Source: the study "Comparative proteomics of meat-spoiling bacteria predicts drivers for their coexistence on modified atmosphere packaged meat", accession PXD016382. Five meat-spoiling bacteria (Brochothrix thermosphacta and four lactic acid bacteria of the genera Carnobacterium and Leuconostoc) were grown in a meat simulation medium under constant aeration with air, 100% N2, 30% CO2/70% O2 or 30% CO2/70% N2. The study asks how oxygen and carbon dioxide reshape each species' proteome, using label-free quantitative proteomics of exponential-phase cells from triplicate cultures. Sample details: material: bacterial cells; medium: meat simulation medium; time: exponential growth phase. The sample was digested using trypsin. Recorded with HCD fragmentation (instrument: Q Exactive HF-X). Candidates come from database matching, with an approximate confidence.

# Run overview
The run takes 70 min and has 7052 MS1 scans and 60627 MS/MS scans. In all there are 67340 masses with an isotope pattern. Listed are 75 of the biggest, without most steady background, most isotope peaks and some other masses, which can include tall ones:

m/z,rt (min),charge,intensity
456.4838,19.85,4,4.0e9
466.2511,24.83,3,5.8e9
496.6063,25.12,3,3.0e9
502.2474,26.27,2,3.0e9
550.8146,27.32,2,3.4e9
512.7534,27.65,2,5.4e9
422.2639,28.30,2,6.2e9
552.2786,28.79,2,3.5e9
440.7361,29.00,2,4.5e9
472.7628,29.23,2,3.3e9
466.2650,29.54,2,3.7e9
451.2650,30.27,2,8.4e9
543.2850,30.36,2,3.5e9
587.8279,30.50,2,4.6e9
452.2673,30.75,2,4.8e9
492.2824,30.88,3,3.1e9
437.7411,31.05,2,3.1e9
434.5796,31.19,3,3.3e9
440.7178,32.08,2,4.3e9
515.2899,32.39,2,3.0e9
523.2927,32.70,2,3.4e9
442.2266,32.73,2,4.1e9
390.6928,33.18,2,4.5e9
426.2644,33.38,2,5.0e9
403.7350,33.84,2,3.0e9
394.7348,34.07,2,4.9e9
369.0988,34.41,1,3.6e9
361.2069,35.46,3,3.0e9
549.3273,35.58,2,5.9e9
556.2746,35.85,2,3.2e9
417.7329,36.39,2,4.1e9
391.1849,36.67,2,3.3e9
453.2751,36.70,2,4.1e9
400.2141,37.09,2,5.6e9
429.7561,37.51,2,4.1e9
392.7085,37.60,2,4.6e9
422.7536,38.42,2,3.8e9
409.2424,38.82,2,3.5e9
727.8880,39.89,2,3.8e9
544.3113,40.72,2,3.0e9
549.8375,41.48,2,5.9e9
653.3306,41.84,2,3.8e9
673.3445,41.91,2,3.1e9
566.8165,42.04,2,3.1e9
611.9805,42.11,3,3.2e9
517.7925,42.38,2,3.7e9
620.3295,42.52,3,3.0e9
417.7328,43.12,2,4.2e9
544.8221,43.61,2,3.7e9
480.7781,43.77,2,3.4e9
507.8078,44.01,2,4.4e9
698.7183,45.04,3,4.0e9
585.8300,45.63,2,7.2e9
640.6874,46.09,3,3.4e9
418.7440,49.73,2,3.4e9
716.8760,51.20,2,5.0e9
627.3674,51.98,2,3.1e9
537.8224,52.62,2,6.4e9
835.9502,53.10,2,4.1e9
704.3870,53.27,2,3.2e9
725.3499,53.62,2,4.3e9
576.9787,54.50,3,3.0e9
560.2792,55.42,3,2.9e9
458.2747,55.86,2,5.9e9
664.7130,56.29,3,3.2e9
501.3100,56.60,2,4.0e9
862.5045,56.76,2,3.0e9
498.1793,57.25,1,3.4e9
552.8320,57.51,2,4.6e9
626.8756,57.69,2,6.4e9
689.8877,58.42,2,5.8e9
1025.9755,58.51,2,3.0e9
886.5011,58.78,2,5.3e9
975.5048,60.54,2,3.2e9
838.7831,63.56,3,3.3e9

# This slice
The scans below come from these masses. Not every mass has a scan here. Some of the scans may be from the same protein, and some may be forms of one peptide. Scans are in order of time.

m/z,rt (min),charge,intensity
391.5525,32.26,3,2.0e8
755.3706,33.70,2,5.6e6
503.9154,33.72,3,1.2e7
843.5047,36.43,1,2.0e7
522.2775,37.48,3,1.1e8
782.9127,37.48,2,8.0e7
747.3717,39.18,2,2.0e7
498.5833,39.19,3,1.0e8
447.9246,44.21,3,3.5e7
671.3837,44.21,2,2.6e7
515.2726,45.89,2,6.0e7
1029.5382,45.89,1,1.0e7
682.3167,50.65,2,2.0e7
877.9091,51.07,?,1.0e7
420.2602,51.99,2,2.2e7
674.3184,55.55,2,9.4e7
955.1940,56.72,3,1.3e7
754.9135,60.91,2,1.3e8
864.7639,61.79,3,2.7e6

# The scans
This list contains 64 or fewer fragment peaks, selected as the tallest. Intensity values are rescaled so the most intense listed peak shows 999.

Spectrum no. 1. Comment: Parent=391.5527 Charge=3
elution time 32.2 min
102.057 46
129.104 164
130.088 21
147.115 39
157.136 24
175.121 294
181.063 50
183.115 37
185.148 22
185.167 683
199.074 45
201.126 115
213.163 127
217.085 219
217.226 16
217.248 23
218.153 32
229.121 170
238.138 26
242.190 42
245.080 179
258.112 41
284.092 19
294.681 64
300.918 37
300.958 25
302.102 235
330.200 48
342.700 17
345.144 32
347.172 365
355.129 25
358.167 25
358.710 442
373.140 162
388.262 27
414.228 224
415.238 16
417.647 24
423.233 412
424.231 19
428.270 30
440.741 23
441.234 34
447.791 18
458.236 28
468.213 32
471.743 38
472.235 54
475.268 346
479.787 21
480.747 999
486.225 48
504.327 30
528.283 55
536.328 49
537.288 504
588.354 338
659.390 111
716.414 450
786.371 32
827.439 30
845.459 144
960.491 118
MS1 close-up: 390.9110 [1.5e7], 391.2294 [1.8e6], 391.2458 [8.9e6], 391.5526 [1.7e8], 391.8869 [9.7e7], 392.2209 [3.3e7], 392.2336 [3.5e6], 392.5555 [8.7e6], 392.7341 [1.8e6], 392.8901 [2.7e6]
Ion assignments: 102.057 = immonium E; 175.121 = y1; 185.167 = a2; 201.126 = internal-LD-CO; 213.163 = b2; 217.085 = internal-DE-CO; 229.121 = internal-LD; 238.138 = y4²⁺; 242.190 = internal-LK; 245.080 = internal-DE; 258.112 = internal-EGA; 284.092 = internal-DEG-H2O; 294.681 = y5²⁺; 302.102 = internal-DEG; 330.200 = y6²⁺; 347.172 = y3; 358.167 = internal-LDE; 358.710 = y7²⁺; 373.140 = internal-DEGA; 414.228 = y8-H2O²⁺; 423.233 = y8²⁺; 471.743 = y9-H2O²⁺; 472.235 = y9-NH3²⁺; 475.268 = y4; 480.747 = y9²⁺; 528.283 = y10-H2O²⁺; 537.288 = y10²⁺; 588.354 = y5; 659.390 = y6; 716.414 = y7; 845.459 = y8; 960.491 = y9
Best hit: VLDEGALKGDR
Confidence: 99%
Source protein: Thymidylate synthase (thyA, A0ABS7V3A9)

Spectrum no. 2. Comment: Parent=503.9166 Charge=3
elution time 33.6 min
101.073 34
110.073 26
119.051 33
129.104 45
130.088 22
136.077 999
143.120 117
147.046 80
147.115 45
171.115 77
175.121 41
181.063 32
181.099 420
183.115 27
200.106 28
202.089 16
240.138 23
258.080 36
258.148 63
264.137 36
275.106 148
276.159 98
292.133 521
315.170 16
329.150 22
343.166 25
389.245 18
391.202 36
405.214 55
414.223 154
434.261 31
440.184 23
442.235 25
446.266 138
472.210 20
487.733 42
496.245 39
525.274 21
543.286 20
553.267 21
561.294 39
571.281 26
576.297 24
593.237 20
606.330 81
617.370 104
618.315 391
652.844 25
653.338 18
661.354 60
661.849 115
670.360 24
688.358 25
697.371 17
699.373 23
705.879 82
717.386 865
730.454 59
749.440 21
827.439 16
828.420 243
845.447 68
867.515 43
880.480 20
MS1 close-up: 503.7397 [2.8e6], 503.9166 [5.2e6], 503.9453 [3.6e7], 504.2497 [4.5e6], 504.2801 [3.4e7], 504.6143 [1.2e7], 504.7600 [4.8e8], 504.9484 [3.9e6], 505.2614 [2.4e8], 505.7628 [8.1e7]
Ion assignments: 110.073 = immonium H; 175.121 = y1
Best hit: TGTGTHSLFGTQM(ox)R
Confidence: 50%
Source protein: Thymidylate synthase (thyA, A0ABS7V3A9), if the peptide is right

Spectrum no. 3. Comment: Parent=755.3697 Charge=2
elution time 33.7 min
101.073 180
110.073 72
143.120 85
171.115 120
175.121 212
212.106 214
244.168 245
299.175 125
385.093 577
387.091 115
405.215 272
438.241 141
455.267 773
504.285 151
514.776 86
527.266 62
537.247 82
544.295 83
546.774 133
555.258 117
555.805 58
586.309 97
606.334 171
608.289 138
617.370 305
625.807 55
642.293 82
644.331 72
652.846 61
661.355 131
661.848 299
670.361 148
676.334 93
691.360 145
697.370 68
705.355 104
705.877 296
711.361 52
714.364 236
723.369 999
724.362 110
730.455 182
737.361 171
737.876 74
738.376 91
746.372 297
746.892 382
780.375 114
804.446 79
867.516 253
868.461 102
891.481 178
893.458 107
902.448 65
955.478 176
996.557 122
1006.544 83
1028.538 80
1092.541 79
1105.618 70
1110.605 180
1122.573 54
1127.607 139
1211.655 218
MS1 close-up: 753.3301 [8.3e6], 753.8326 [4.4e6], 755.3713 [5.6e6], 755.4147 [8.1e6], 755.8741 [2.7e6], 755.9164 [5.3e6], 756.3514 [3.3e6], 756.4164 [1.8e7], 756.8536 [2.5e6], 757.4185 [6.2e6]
Ion assignments: 101.073 = immonium Q; 110.073 = immonium H; 175.121 = y1; 514.776 = y9-CH4SO²⁺; 527.266 = a6; 537.247 = b6-H2O; 544.295 = y5-CH4SO; 546.774 = y9²⁺; 555.258 = b6; 608.289 = y5; 625.807 = y11²⁺; 642.293 = b7; 644.331 = y12-CH4SO²⁺; 676.334 = y12²⁺; 691.360 = y6-CH4SO; 723.369 = precursor-CH4SO²⁺; 737.361 = b8-H2O; 804.446 = y7-CH4SO; 891.481 = y8-CH4SO; 902.448 = b9; 955.478 = y8; 1028.538 = y9-CH4SO; 1092.541 = y9
Best hit: TGTGTHSLFGTQM(ox)R
Confidence: 90%
Source protein: Thymidylate synthase (thyA, A0ABS7V3A9)
Likely co-fragmented peptide: VAQTNEHILVTER [z=2] - 171.115 = b2; 299.175 = b3; 405.215 = y3; 504.285 = y4; 617.370 = y5; 730.455 = y6; 780.375 = b7; 867.516 = y7; 893.458 = b8; 996.557 = y8; 1006.544 = b9; 1105.618 = b10; 1110.605 = y9; 1211.655 = y10

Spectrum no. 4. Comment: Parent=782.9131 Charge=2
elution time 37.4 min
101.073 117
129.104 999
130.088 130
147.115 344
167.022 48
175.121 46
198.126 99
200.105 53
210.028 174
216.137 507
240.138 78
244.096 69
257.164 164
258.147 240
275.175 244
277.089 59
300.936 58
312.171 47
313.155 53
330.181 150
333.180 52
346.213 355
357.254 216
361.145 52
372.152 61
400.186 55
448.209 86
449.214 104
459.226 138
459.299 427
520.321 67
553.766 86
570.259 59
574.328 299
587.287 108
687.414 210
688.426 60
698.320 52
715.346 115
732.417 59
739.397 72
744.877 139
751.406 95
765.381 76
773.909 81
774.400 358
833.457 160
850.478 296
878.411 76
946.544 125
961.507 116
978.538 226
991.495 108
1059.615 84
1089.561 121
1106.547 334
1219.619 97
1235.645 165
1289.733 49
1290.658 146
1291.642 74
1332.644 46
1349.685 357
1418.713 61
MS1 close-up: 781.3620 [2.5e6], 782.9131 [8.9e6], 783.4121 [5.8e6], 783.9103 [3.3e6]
Ion assignments: 101.073 = immonium Q; 129.104 = y1-H2O; 130.088 = y1-NH3; 147.115 = y1; 198.126 = b2-H2O; 200.105 = internal-AQ; 216.137 = b2; 244.096 = internal-NE; 257.164 = y2-H2O; 258.147 = y2-NH3; 275.175 = y2; 312.171 = b3-H2O; 313.155 = b3-NH3; 330.181 = b3; 346.213 = y3; 459.226 = b4; 459.299 = y4; 553.766 = b9²⁺; 570.259 = b5-NH3; 574.328 = y5; 587.287 = b5; 687.414 = y6; 698.320 = b6-NH3; 715.346 = b6; 739.397 = y12²⁺; 773.909 = precursor-H2O²⁺; 774.400 = precursor-NH3²⁺; 833.457 = y7-NH3; 850.478 = y7; 878.411 = b7; 961.507 = y8-NH3; 978.538 = y8; 991.495 = b8; 1219.619 = b10; 1235.645 = y10; 1290.658 = b11; 1349.685 = y11; 1418.713 = b12
Best hit: SKNEQQYLDLAQK
Confidence: 99%
Source protein: Thymidylate synthase (thyA, A0ABS7V3A9)

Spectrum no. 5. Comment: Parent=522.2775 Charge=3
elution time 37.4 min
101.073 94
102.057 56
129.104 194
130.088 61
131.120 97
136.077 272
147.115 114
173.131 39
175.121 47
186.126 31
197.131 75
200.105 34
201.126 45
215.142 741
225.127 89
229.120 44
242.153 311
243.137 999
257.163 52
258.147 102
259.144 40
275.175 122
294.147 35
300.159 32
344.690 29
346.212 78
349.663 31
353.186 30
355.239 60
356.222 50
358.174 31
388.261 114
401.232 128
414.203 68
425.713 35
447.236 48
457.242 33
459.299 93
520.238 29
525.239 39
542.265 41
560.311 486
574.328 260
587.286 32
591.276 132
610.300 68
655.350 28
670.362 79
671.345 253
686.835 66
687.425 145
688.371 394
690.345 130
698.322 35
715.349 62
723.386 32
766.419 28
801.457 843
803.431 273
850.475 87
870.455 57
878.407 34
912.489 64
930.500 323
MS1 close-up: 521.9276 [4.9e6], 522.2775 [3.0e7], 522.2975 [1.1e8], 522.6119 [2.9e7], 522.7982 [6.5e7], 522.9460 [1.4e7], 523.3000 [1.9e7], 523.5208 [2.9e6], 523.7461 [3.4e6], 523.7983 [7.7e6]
The same neutral mass as scan 4, in a different charge state and at about the same time. Recurring here: scan 4's b6, b7, y1, y2, y3, y4, y5 and y7.
Ion assignments: 101.073 = immonium Q; 102.057 = immonium E; 129.104 = y1-H2O; 130.088 = y1-NH3; 136.077 = immonium Y; 147.115 = y1; 257.163 = y2-H2O; 258.147 = y2-NH3; 275.175 = y2; 294.147 = b5²⁺; 346.212 = y3; 349.663 = b6-NH3²⁺; 358.174 = b6²⁺; 459.299 = y4; 574.328 = y5; 587.286 = b5; 610.300 = b10²⁺; 698.322 = b6-NH3; 715.349 = b6; 850.475 = y7; 878.407 = b7
Best hit: SKNEQQYLDLAQK
Confidence: 99%
Source protein: Thymidylate synthase (thyA, A0ABS7V3A9)
Likely co-fragmented peptide: IEIQGDLQK [z=2] - 243.137 = b2; 356.222 = b3; 388.261 = y3; 560.311 = y5; 688.371 = y6; 801.457 = y7; 930.500 = y8

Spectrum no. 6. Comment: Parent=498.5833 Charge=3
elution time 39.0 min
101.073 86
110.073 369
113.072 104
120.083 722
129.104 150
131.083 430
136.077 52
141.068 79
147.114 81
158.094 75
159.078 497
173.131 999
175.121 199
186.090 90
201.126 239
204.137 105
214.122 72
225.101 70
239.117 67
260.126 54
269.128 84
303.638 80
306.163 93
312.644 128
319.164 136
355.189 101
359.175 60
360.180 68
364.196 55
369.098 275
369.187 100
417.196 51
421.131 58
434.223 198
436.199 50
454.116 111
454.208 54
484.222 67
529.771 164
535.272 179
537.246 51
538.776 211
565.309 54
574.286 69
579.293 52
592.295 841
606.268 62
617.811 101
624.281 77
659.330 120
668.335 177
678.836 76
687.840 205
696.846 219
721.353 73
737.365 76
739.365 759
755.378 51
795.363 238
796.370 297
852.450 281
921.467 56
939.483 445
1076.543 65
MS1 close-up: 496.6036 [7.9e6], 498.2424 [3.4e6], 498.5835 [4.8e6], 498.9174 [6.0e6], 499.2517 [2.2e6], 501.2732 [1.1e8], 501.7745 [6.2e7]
Relative to scan 3, this peptide measures about 16.00 Da lighter. Recurring here: that scan's y1. Shifted by that mass, divided by the ion's charge: scan 3's y5 to 592.295, y8 to 939.483, y9 to 1076.543, y9²⁺ to 538.776, y11²⁺ to 617.811.
Ion assignments: 101.073 = immonium Q; 110.073 = immonium H; 120.083 = immonium F; 131.083 = a2; 141.068 = b2-H2O; 158.094 = y1-NH3; 159.078 = b2; 173.131 = internal-SL-CO; 175.121 = y1; 201.126 = internal-SL; 225.101 = internal-HS; 239.117 = internal-TH; 260.126 = b3; 269.128 = b6-H2O²⁺; 306.163 = y2; 312.644 = b7-H2O²⁺; 369.187 = b8-H2O²⁺; 417.196 = y3-NH3; 434.223 = y3; 529.771 = y9-H2O²⁺; 535.272 = y4; 537.246 = b6-H2O; 538.776 = y9²⁺; 574.286 = y5-H2O; 592.295 = y5; 617.811 = y11²⁺; 624.281 = b7-H2O; 659.330 = y12-H2O²⁺; 668.335 = y12²⁺; 687.840 = y13-H2O²⁺; 696.846 = y13²⁺; 721.353 = y6-H2O; 737.365 = b8-H2O; 739.365 = y6; 755.378 = b8; 852.450 = y7; 921.467 = y8-H2O; 939.483 = y8; 1076.543 = y9
Best hit: TGTGTHSLFGTQMR
Confidence: 99%
Source protein: Thymidylate synthase (thyA, A0ABS7V3A9)

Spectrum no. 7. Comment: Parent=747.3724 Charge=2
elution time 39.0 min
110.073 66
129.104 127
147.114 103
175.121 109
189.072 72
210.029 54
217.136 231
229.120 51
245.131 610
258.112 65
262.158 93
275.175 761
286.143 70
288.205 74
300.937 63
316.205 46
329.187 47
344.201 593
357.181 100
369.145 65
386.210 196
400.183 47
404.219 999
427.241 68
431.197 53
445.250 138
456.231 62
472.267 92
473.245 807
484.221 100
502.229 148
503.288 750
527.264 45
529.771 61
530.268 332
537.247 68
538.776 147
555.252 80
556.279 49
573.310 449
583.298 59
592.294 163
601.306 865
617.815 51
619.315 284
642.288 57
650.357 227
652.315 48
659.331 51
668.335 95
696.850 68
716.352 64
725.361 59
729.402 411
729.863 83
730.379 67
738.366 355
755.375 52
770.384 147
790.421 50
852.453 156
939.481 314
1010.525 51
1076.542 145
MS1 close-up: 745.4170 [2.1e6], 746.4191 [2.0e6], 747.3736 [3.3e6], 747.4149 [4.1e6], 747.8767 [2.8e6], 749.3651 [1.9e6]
The same neutral mass as scan 6, at another charge and at about the same time. Recurring here: that scan's y5, y7, y8, y9, y9²⁺, y11²⁺, y12²⁺ and y13²⁺.
Ion assignments: 110.073 = immonium H; 175.121 = y1; 400.183 = b5-H2O; 527.264 = a6; 529.771 = y9-H2O²⁺; 530.268 = y9-NH3²⁺; 537.247 = b6-H2O; 538.776 = y9²⁺; 555.252 = b6; 592.294 = y5; 617.815 = y11²⁺; 642.288 = b7; 659.331 = y12-H2O²⁺; 668.335 = y12²⁺; 696.850 = y13²⁺; 738.366 = precursor-H2O²⁺; 755.375 = b8; 852.453 = y7; 939.481 = y8; 1076.542 = y9
Best hit: TGTGTHSLFGTQMR
Confidence: 99%
Source protein: Thymidylate synthase (thyA, A0ABS7V3A9)

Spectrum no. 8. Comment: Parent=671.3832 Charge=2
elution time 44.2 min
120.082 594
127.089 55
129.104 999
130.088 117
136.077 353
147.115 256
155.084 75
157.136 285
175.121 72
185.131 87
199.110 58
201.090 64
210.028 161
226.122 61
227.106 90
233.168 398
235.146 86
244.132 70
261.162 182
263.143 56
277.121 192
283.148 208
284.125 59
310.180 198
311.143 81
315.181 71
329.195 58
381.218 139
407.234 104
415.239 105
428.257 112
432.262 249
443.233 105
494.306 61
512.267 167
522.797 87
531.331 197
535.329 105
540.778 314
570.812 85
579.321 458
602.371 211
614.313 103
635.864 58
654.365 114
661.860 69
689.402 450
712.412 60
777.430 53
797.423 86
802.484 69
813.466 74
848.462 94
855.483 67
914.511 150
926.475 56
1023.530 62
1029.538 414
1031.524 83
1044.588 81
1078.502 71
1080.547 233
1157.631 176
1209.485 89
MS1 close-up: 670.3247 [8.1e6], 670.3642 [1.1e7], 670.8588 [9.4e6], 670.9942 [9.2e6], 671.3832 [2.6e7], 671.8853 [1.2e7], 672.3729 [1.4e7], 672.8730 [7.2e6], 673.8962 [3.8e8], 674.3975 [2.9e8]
Ion assignments: 120.082 = immonium F; 129.104 = y1-H2O; 130.088 = y1-NH3; 136.077 = immonium Y; 147.115 = y1; 157.136 = a2; 185.131 = b2; 310.180 = y2; 381.218 = y3; 407.234 = y7²⁺; 428.257 = b4; 494.306 = y4; 570.812 = y10-NH3²⁺; 579.321 = y10²⁺; 635.864 = y11²⁺; 712.412 = y6; 777.430 = b7; 813.466 = y7; 848.462 = b8; 914.511 = y8; 1029.538 = y9; 1157.631 = y10
Best hit: ALKDTTFALAYK
Confidence: 99%
Source protein: Thymidylate synthase (thyA, A0ABS7V3A9)
Likely co-fragmented peptide: LFGPEFDKPYK [z=2] - 261.162 = b2; 415.239 = b4; 535.329 = y4; 926.475 = y7; 1023.530 = y8; 1080.547 = y9

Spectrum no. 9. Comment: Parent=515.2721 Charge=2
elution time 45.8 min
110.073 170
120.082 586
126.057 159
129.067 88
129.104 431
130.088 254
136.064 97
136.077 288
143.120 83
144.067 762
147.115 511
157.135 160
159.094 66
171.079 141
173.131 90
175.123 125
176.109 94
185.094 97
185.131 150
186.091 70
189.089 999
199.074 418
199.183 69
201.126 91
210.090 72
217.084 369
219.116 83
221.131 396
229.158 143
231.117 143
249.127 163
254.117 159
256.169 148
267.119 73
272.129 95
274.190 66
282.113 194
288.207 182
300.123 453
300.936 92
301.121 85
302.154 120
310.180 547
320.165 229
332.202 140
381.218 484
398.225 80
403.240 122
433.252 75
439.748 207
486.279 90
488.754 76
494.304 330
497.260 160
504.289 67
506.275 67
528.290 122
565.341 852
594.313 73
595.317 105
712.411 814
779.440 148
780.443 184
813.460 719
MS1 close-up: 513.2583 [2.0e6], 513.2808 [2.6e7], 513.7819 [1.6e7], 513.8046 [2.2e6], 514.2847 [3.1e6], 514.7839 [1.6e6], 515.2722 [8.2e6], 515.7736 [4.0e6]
Compared with scan 8, the neutral mass is about 312.22 Da lighter. Shared peaks include scan 8's y1, y2, y3, y4, y6 and y7.
Ion assignments: 120.082 = immonium F; 129.104 = y1-H2O; 130.088 = y1-NH3; 136.077 = immonium Y; 147.115 = y1; 157.135 = internal-AL-CO; 185.131 = internal-AL; 189.089 = a2; 199.074 = b2-H2O; 217.084 = b2; 219.116 = internal-FA; 221.131 = internal-TF-CO; 231.117 = internal-TF-H2O; 249.127 = internal-TF; 256.169 = internal-ALA; 300.123 = b3-H2O; 302.154 = internal-TFA-H2O; 310.180 = y2; 320.165 = internal-TFA; 332.202 = internal-FAL; 381.218 = y3; 398.225 = y7-H2O²⁺; 403.240 = internal-FALA; 433.252 = internal-TFAL; 494.304 = y4; 565.341 = y5; 712.411 = y6; 813.460 = y7
Best hit: DTTFALAYK
Confidence: 99%
Source protein: Thymidylate synthase (thyA, A0ABS7V3A9)

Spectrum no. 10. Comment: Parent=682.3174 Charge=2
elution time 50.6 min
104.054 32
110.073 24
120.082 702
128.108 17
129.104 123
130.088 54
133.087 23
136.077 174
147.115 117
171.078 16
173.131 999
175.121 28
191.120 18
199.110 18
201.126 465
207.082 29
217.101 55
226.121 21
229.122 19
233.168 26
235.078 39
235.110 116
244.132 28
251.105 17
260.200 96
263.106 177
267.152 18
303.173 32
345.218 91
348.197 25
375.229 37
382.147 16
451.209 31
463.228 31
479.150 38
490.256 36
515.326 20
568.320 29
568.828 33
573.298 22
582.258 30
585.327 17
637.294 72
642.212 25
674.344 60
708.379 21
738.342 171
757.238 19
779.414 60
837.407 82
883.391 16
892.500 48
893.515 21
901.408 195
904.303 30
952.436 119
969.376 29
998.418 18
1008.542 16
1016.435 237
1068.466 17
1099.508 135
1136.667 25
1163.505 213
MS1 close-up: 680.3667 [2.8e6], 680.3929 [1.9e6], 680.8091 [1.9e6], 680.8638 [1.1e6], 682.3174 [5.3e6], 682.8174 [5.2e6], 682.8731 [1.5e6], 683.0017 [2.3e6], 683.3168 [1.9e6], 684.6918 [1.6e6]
Ion assignments: 104.054 = immonium M; 120.082 = immonium F; 129.104 = y1-H2O; 130.088 = y1-NH3; 136.077 = immonium Y; 147.115 = y1; 173.131 = a2; 201.126 = b2; 235.110 = internal-FD-CO; 260.200 = y2; 263.106 = internal-FD; 348.197 = b3; 375.229 = y3; 451.209 = y7²⁺; 463.228 = b4; 479.150 = internal-TM(ox)DD; 490.256 = y4; 573.298 = y5-CH4SO; 582.258 = y9²⁺; 637.294 = y5; 674.344 = y6-CH4SO; 738.342 = y6; 837.407 = y7-CH4SO; 883.391 = y7-H2O; 901.408 = y7; 952.436 = y8-CH4SO; 998.418 = y8-H2O; 1016.435 = y8; 1099.508 = y9-CH4SO; 1163.505 = y9
Best hit: SLFDYTM(ox)DDIK
Confidence: 99%
Source protein: Thymidylate synthase (thyA, A0ABS7V3A9)
Likely co-fragmented peptide: DIDKLAQYIER [z=2] - 175.121 = y1; 229.122 = b2; 585.327 = b5; 708.379 = y5; 779.414 = y6; 892.500 = y7

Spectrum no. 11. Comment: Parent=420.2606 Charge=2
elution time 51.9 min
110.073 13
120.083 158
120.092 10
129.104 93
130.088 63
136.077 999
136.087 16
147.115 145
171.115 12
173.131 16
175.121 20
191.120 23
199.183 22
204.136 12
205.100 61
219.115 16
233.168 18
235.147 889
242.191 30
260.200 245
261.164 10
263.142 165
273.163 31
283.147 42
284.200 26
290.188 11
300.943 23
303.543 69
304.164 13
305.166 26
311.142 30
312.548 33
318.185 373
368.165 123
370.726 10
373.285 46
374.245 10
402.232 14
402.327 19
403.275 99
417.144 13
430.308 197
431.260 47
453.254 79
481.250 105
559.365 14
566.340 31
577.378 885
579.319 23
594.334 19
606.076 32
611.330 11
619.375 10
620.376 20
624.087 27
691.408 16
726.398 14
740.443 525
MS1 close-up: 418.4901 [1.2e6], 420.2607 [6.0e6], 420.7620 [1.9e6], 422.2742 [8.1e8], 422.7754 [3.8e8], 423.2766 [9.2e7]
Ion assignments: 120.083 = immonium F; 129.104 = y1-H2O; 130.088 = y1-NH3; 136.077 = immonium Y; 147.115 = y1; 171.115 = internal-GL; 205.100 = internal-FG; 235.147 = a2; 242.191 = y2-H2O; 260.200 = y2; 263.142 = b2; 283.147 = internal-YF-CO; 284.200 = internal-GLI; 311.142 = internal-YF; 318.185 = internal-FGL; 368.165 = internal-YFG; 370.726 = y6²⁺; 373.285 = y3; 430.308 = y4; 481.250 = internal-YFGL; 577.378 = y5; 740.443 = y6
Best hit: VYFGLIK
Confidence: 99%
Source protein: Thymidylate synthase (thyA, A0ABS7V3A9)

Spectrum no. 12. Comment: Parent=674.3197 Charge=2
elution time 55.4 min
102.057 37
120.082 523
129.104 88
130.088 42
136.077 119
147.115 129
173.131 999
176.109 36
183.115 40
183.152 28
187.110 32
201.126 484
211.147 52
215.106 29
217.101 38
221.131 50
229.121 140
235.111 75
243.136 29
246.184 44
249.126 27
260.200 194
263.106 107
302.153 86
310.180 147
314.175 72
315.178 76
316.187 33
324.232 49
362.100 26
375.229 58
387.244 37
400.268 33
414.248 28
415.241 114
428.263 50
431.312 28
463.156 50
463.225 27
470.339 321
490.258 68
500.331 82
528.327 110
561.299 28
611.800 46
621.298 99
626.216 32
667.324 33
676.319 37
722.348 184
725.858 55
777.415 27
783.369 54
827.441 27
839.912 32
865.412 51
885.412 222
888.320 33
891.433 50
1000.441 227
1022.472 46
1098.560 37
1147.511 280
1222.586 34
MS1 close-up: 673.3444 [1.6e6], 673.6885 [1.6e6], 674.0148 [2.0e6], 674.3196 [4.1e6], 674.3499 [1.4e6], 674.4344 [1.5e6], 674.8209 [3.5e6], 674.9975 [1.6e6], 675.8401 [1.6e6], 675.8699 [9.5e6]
Compared with scan 10, this peptide measures about 16.00 Da lighter. The peaks in common include that scan's b2, b4, y1, y2, y3 and y4. Moved by the same mass: that scan's y5 to 621.298, y6 to 722.348, y7 to 885.412, y8 to 1000.441, y9 to 1147.511.
Ion assignments: 120.082 = immonium F; 129.104 = y1-H2O; 130.088 = y1-NH3; 136.077 = immonium Y; 147.115 = y1; 173.131 = a2; 183.115 = b2-H2O; 201.126 = b2; 229.121 = internal-DI; 235.111 = internal-FD-CO; 260.200 = y2; 263.106 = internal-FD; 375.229 = y3; 463.156 = internal-TMDD; 463.225 = b4; 490.258 = y4; 621.298 = y5; 722.348 = y6; 885.412 = y7; 1000.441 = y8; 1147.511 = y9
Best hit: SLFDYTMDDIK
Confidence: 99%
Source protein: Thymidylate synthase (thyA, A0ABS7V3A9)

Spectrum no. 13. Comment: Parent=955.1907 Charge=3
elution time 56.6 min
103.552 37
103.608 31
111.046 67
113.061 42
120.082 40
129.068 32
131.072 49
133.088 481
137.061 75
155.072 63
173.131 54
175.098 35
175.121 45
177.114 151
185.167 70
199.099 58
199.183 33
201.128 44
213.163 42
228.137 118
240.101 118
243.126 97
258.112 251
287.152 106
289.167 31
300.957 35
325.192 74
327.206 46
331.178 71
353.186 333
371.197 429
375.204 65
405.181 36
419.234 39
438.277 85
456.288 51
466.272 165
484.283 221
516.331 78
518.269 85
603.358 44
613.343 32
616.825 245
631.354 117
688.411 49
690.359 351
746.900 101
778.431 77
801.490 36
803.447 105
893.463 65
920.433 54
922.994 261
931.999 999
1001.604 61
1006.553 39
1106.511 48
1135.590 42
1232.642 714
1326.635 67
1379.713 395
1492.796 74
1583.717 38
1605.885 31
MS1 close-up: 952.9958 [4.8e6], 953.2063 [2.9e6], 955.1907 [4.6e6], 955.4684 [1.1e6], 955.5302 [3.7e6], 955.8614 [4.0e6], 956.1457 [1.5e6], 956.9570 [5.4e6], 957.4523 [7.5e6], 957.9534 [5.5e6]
Ion assignments: none made
Best hit: unidentified

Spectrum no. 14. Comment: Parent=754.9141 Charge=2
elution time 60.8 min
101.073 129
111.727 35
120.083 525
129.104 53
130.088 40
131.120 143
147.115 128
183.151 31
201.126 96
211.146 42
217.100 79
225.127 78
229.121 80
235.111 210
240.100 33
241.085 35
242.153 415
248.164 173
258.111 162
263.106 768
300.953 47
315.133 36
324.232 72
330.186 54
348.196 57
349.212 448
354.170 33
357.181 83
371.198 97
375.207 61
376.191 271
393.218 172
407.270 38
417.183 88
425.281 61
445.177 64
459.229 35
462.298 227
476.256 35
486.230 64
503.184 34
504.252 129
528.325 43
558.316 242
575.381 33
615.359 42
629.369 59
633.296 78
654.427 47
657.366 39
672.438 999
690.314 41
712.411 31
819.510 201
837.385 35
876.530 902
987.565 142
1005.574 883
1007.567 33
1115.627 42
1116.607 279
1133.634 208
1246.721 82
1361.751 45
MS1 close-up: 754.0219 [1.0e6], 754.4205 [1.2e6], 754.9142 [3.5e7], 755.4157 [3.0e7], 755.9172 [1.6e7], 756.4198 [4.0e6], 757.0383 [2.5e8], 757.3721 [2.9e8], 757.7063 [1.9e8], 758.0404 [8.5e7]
Ion assignments: 101.073 = immonium Q; 120.083 = immonium F; 129.104 = y1-H2O; 130.088 = y1-NH3; 147.115 = y1; 183.151 = internal-PL-CO; 201.126 = internal-DL-CO; 211.146 = internal-PL; 229.121 = internal-DL; 235.111 = a2; 240.100 = internal-QE-H2O; 242.153 = internal-LQ; 248.164 = y2; 258.111 = internal-QE; 263.106 = b2; 315.133 = internal-QEG; 324.232 = internal-PLL; 348.196 = a3; 349.212 = y3; 357.181 = internal-DLQ; 371.198 = internal-LQE; 376.191 = b3; 425.281 = internal-PLLT; 462.298 = y4; 476.256 = a4; 504.252 = b4; 558.316 = y10-H2O²⁺; 575.381 = y5; 633.296 = b5; 654.427 = y6-H2O; 672.438 = y6; 690.314 = b6; 819.510 = y7; 837.385 = b7; 876.530 = y8; 987.565 = y9-H2O; 1005.574 = y9; 1115.627 = y10-H2O; 1116.607 = y10-NH3; 1133.634 = y10; 1246.721 = y11; 1361.751 = y12
Best hit: FDLQEGFPLLTTK
Confidence: 99%
Source protein: Thymidylate synthase (thyA, A0ABS7V3A9) (or a close relative)

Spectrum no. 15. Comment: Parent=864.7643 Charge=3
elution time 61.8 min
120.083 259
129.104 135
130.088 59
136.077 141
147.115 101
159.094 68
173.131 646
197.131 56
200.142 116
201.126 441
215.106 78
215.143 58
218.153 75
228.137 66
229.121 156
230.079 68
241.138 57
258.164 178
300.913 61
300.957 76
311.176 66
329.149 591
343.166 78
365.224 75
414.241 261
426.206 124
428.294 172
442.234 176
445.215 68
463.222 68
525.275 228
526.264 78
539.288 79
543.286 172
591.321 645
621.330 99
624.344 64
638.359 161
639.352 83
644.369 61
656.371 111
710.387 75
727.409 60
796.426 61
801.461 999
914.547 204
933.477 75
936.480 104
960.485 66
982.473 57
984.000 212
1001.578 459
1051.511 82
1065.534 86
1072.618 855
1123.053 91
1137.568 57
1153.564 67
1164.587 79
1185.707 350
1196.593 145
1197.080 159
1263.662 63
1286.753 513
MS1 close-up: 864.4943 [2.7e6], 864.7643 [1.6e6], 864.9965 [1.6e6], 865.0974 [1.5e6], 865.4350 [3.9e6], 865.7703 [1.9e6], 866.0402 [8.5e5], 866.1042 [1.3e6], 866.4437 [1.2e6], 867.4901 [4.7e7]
Relative to scan 12, this peptide measures about 1244.65 Da heavier. Recurring here: that scan's b2, b4 and y1.
Ion assignments: 120.083 = immonium F; 129.104 = y1-H2O; 130.088 = y1-NH3; 136.077 = immonium Y; 147.115 = y1; 173.131 = a2; 201.126 = b2; 428.294 = y4; 445.215 = b4-H2O; 463.222 = b4; 644.369 = y6; 933.477 = y16²⁺; 936.480 = y8; 984.000 = y17²⁺; 1051.511 = y9; 1065.534 = y18²⁺; 1123.053 = y19²⁺; 1164.587 = y10; 1196.593 = y20²⁺; 1263.662 = y11
Best hit: SLFDYTMDDIKVLDYESEPAIK
Confidence: 98%
Source protein: Thymidylate synthase (thyA, A0ABS7V3A9)

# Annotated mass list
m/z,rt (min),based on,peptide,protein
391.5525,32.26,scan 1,VLDEGALKGDR,thyA
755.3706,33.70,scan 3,TGTGTHSLFGTQM(ox)R,thyA
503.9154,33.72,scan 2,TGTGTHSLFGTQM(ox)R (only a guess),"thyA, if the peptide is right"
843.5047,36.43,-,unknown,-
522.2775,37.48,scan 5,SKNEQQYLDLAQK,thyA
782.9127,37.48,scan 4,SKNEQQYLDLAQK,thyA
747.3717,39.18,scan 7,TGTGTHSLFGTQMR,thyA
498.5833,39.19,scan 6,TGTGTHSLFGTQMR,thyA
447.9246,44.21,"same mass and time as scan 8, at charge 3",ALKDTTFALAYK,thyA
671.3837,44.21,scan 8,ALKDTTFALAYK,thyA
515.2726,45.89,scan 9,DTTFALAYK,thyA
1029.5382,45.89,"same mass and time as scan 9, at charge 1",DTTFALAYK,thyA
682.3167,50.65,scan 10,SLFDYTM(ox)DDIK,thyA
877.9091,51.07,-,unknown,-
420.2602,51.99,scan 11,VYFGLIK,thyA
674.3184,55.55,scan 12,SLFDYTMDDIK,thyA
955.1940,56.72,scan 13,unknown,-
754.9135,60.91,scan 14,FDLQEGFPLLTTK,thyA (or a close relative)
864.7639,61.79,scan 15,SLFDYTMDDIKVLDYESEPAIK,thyA

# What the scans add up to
- Scans 1, 3, 4, 5, 6, 7, 8, 9, 10, 11, 12, 14 and 15: 9 peptides of Thymidylate synthase (thyA, A0ABS7V3A9). These scans cover residues 2-52, 54-60, 110-121 and 296-317 of its 322 residues. 1 of the peptides could also come from a close relative. Scan 2 may belong here too.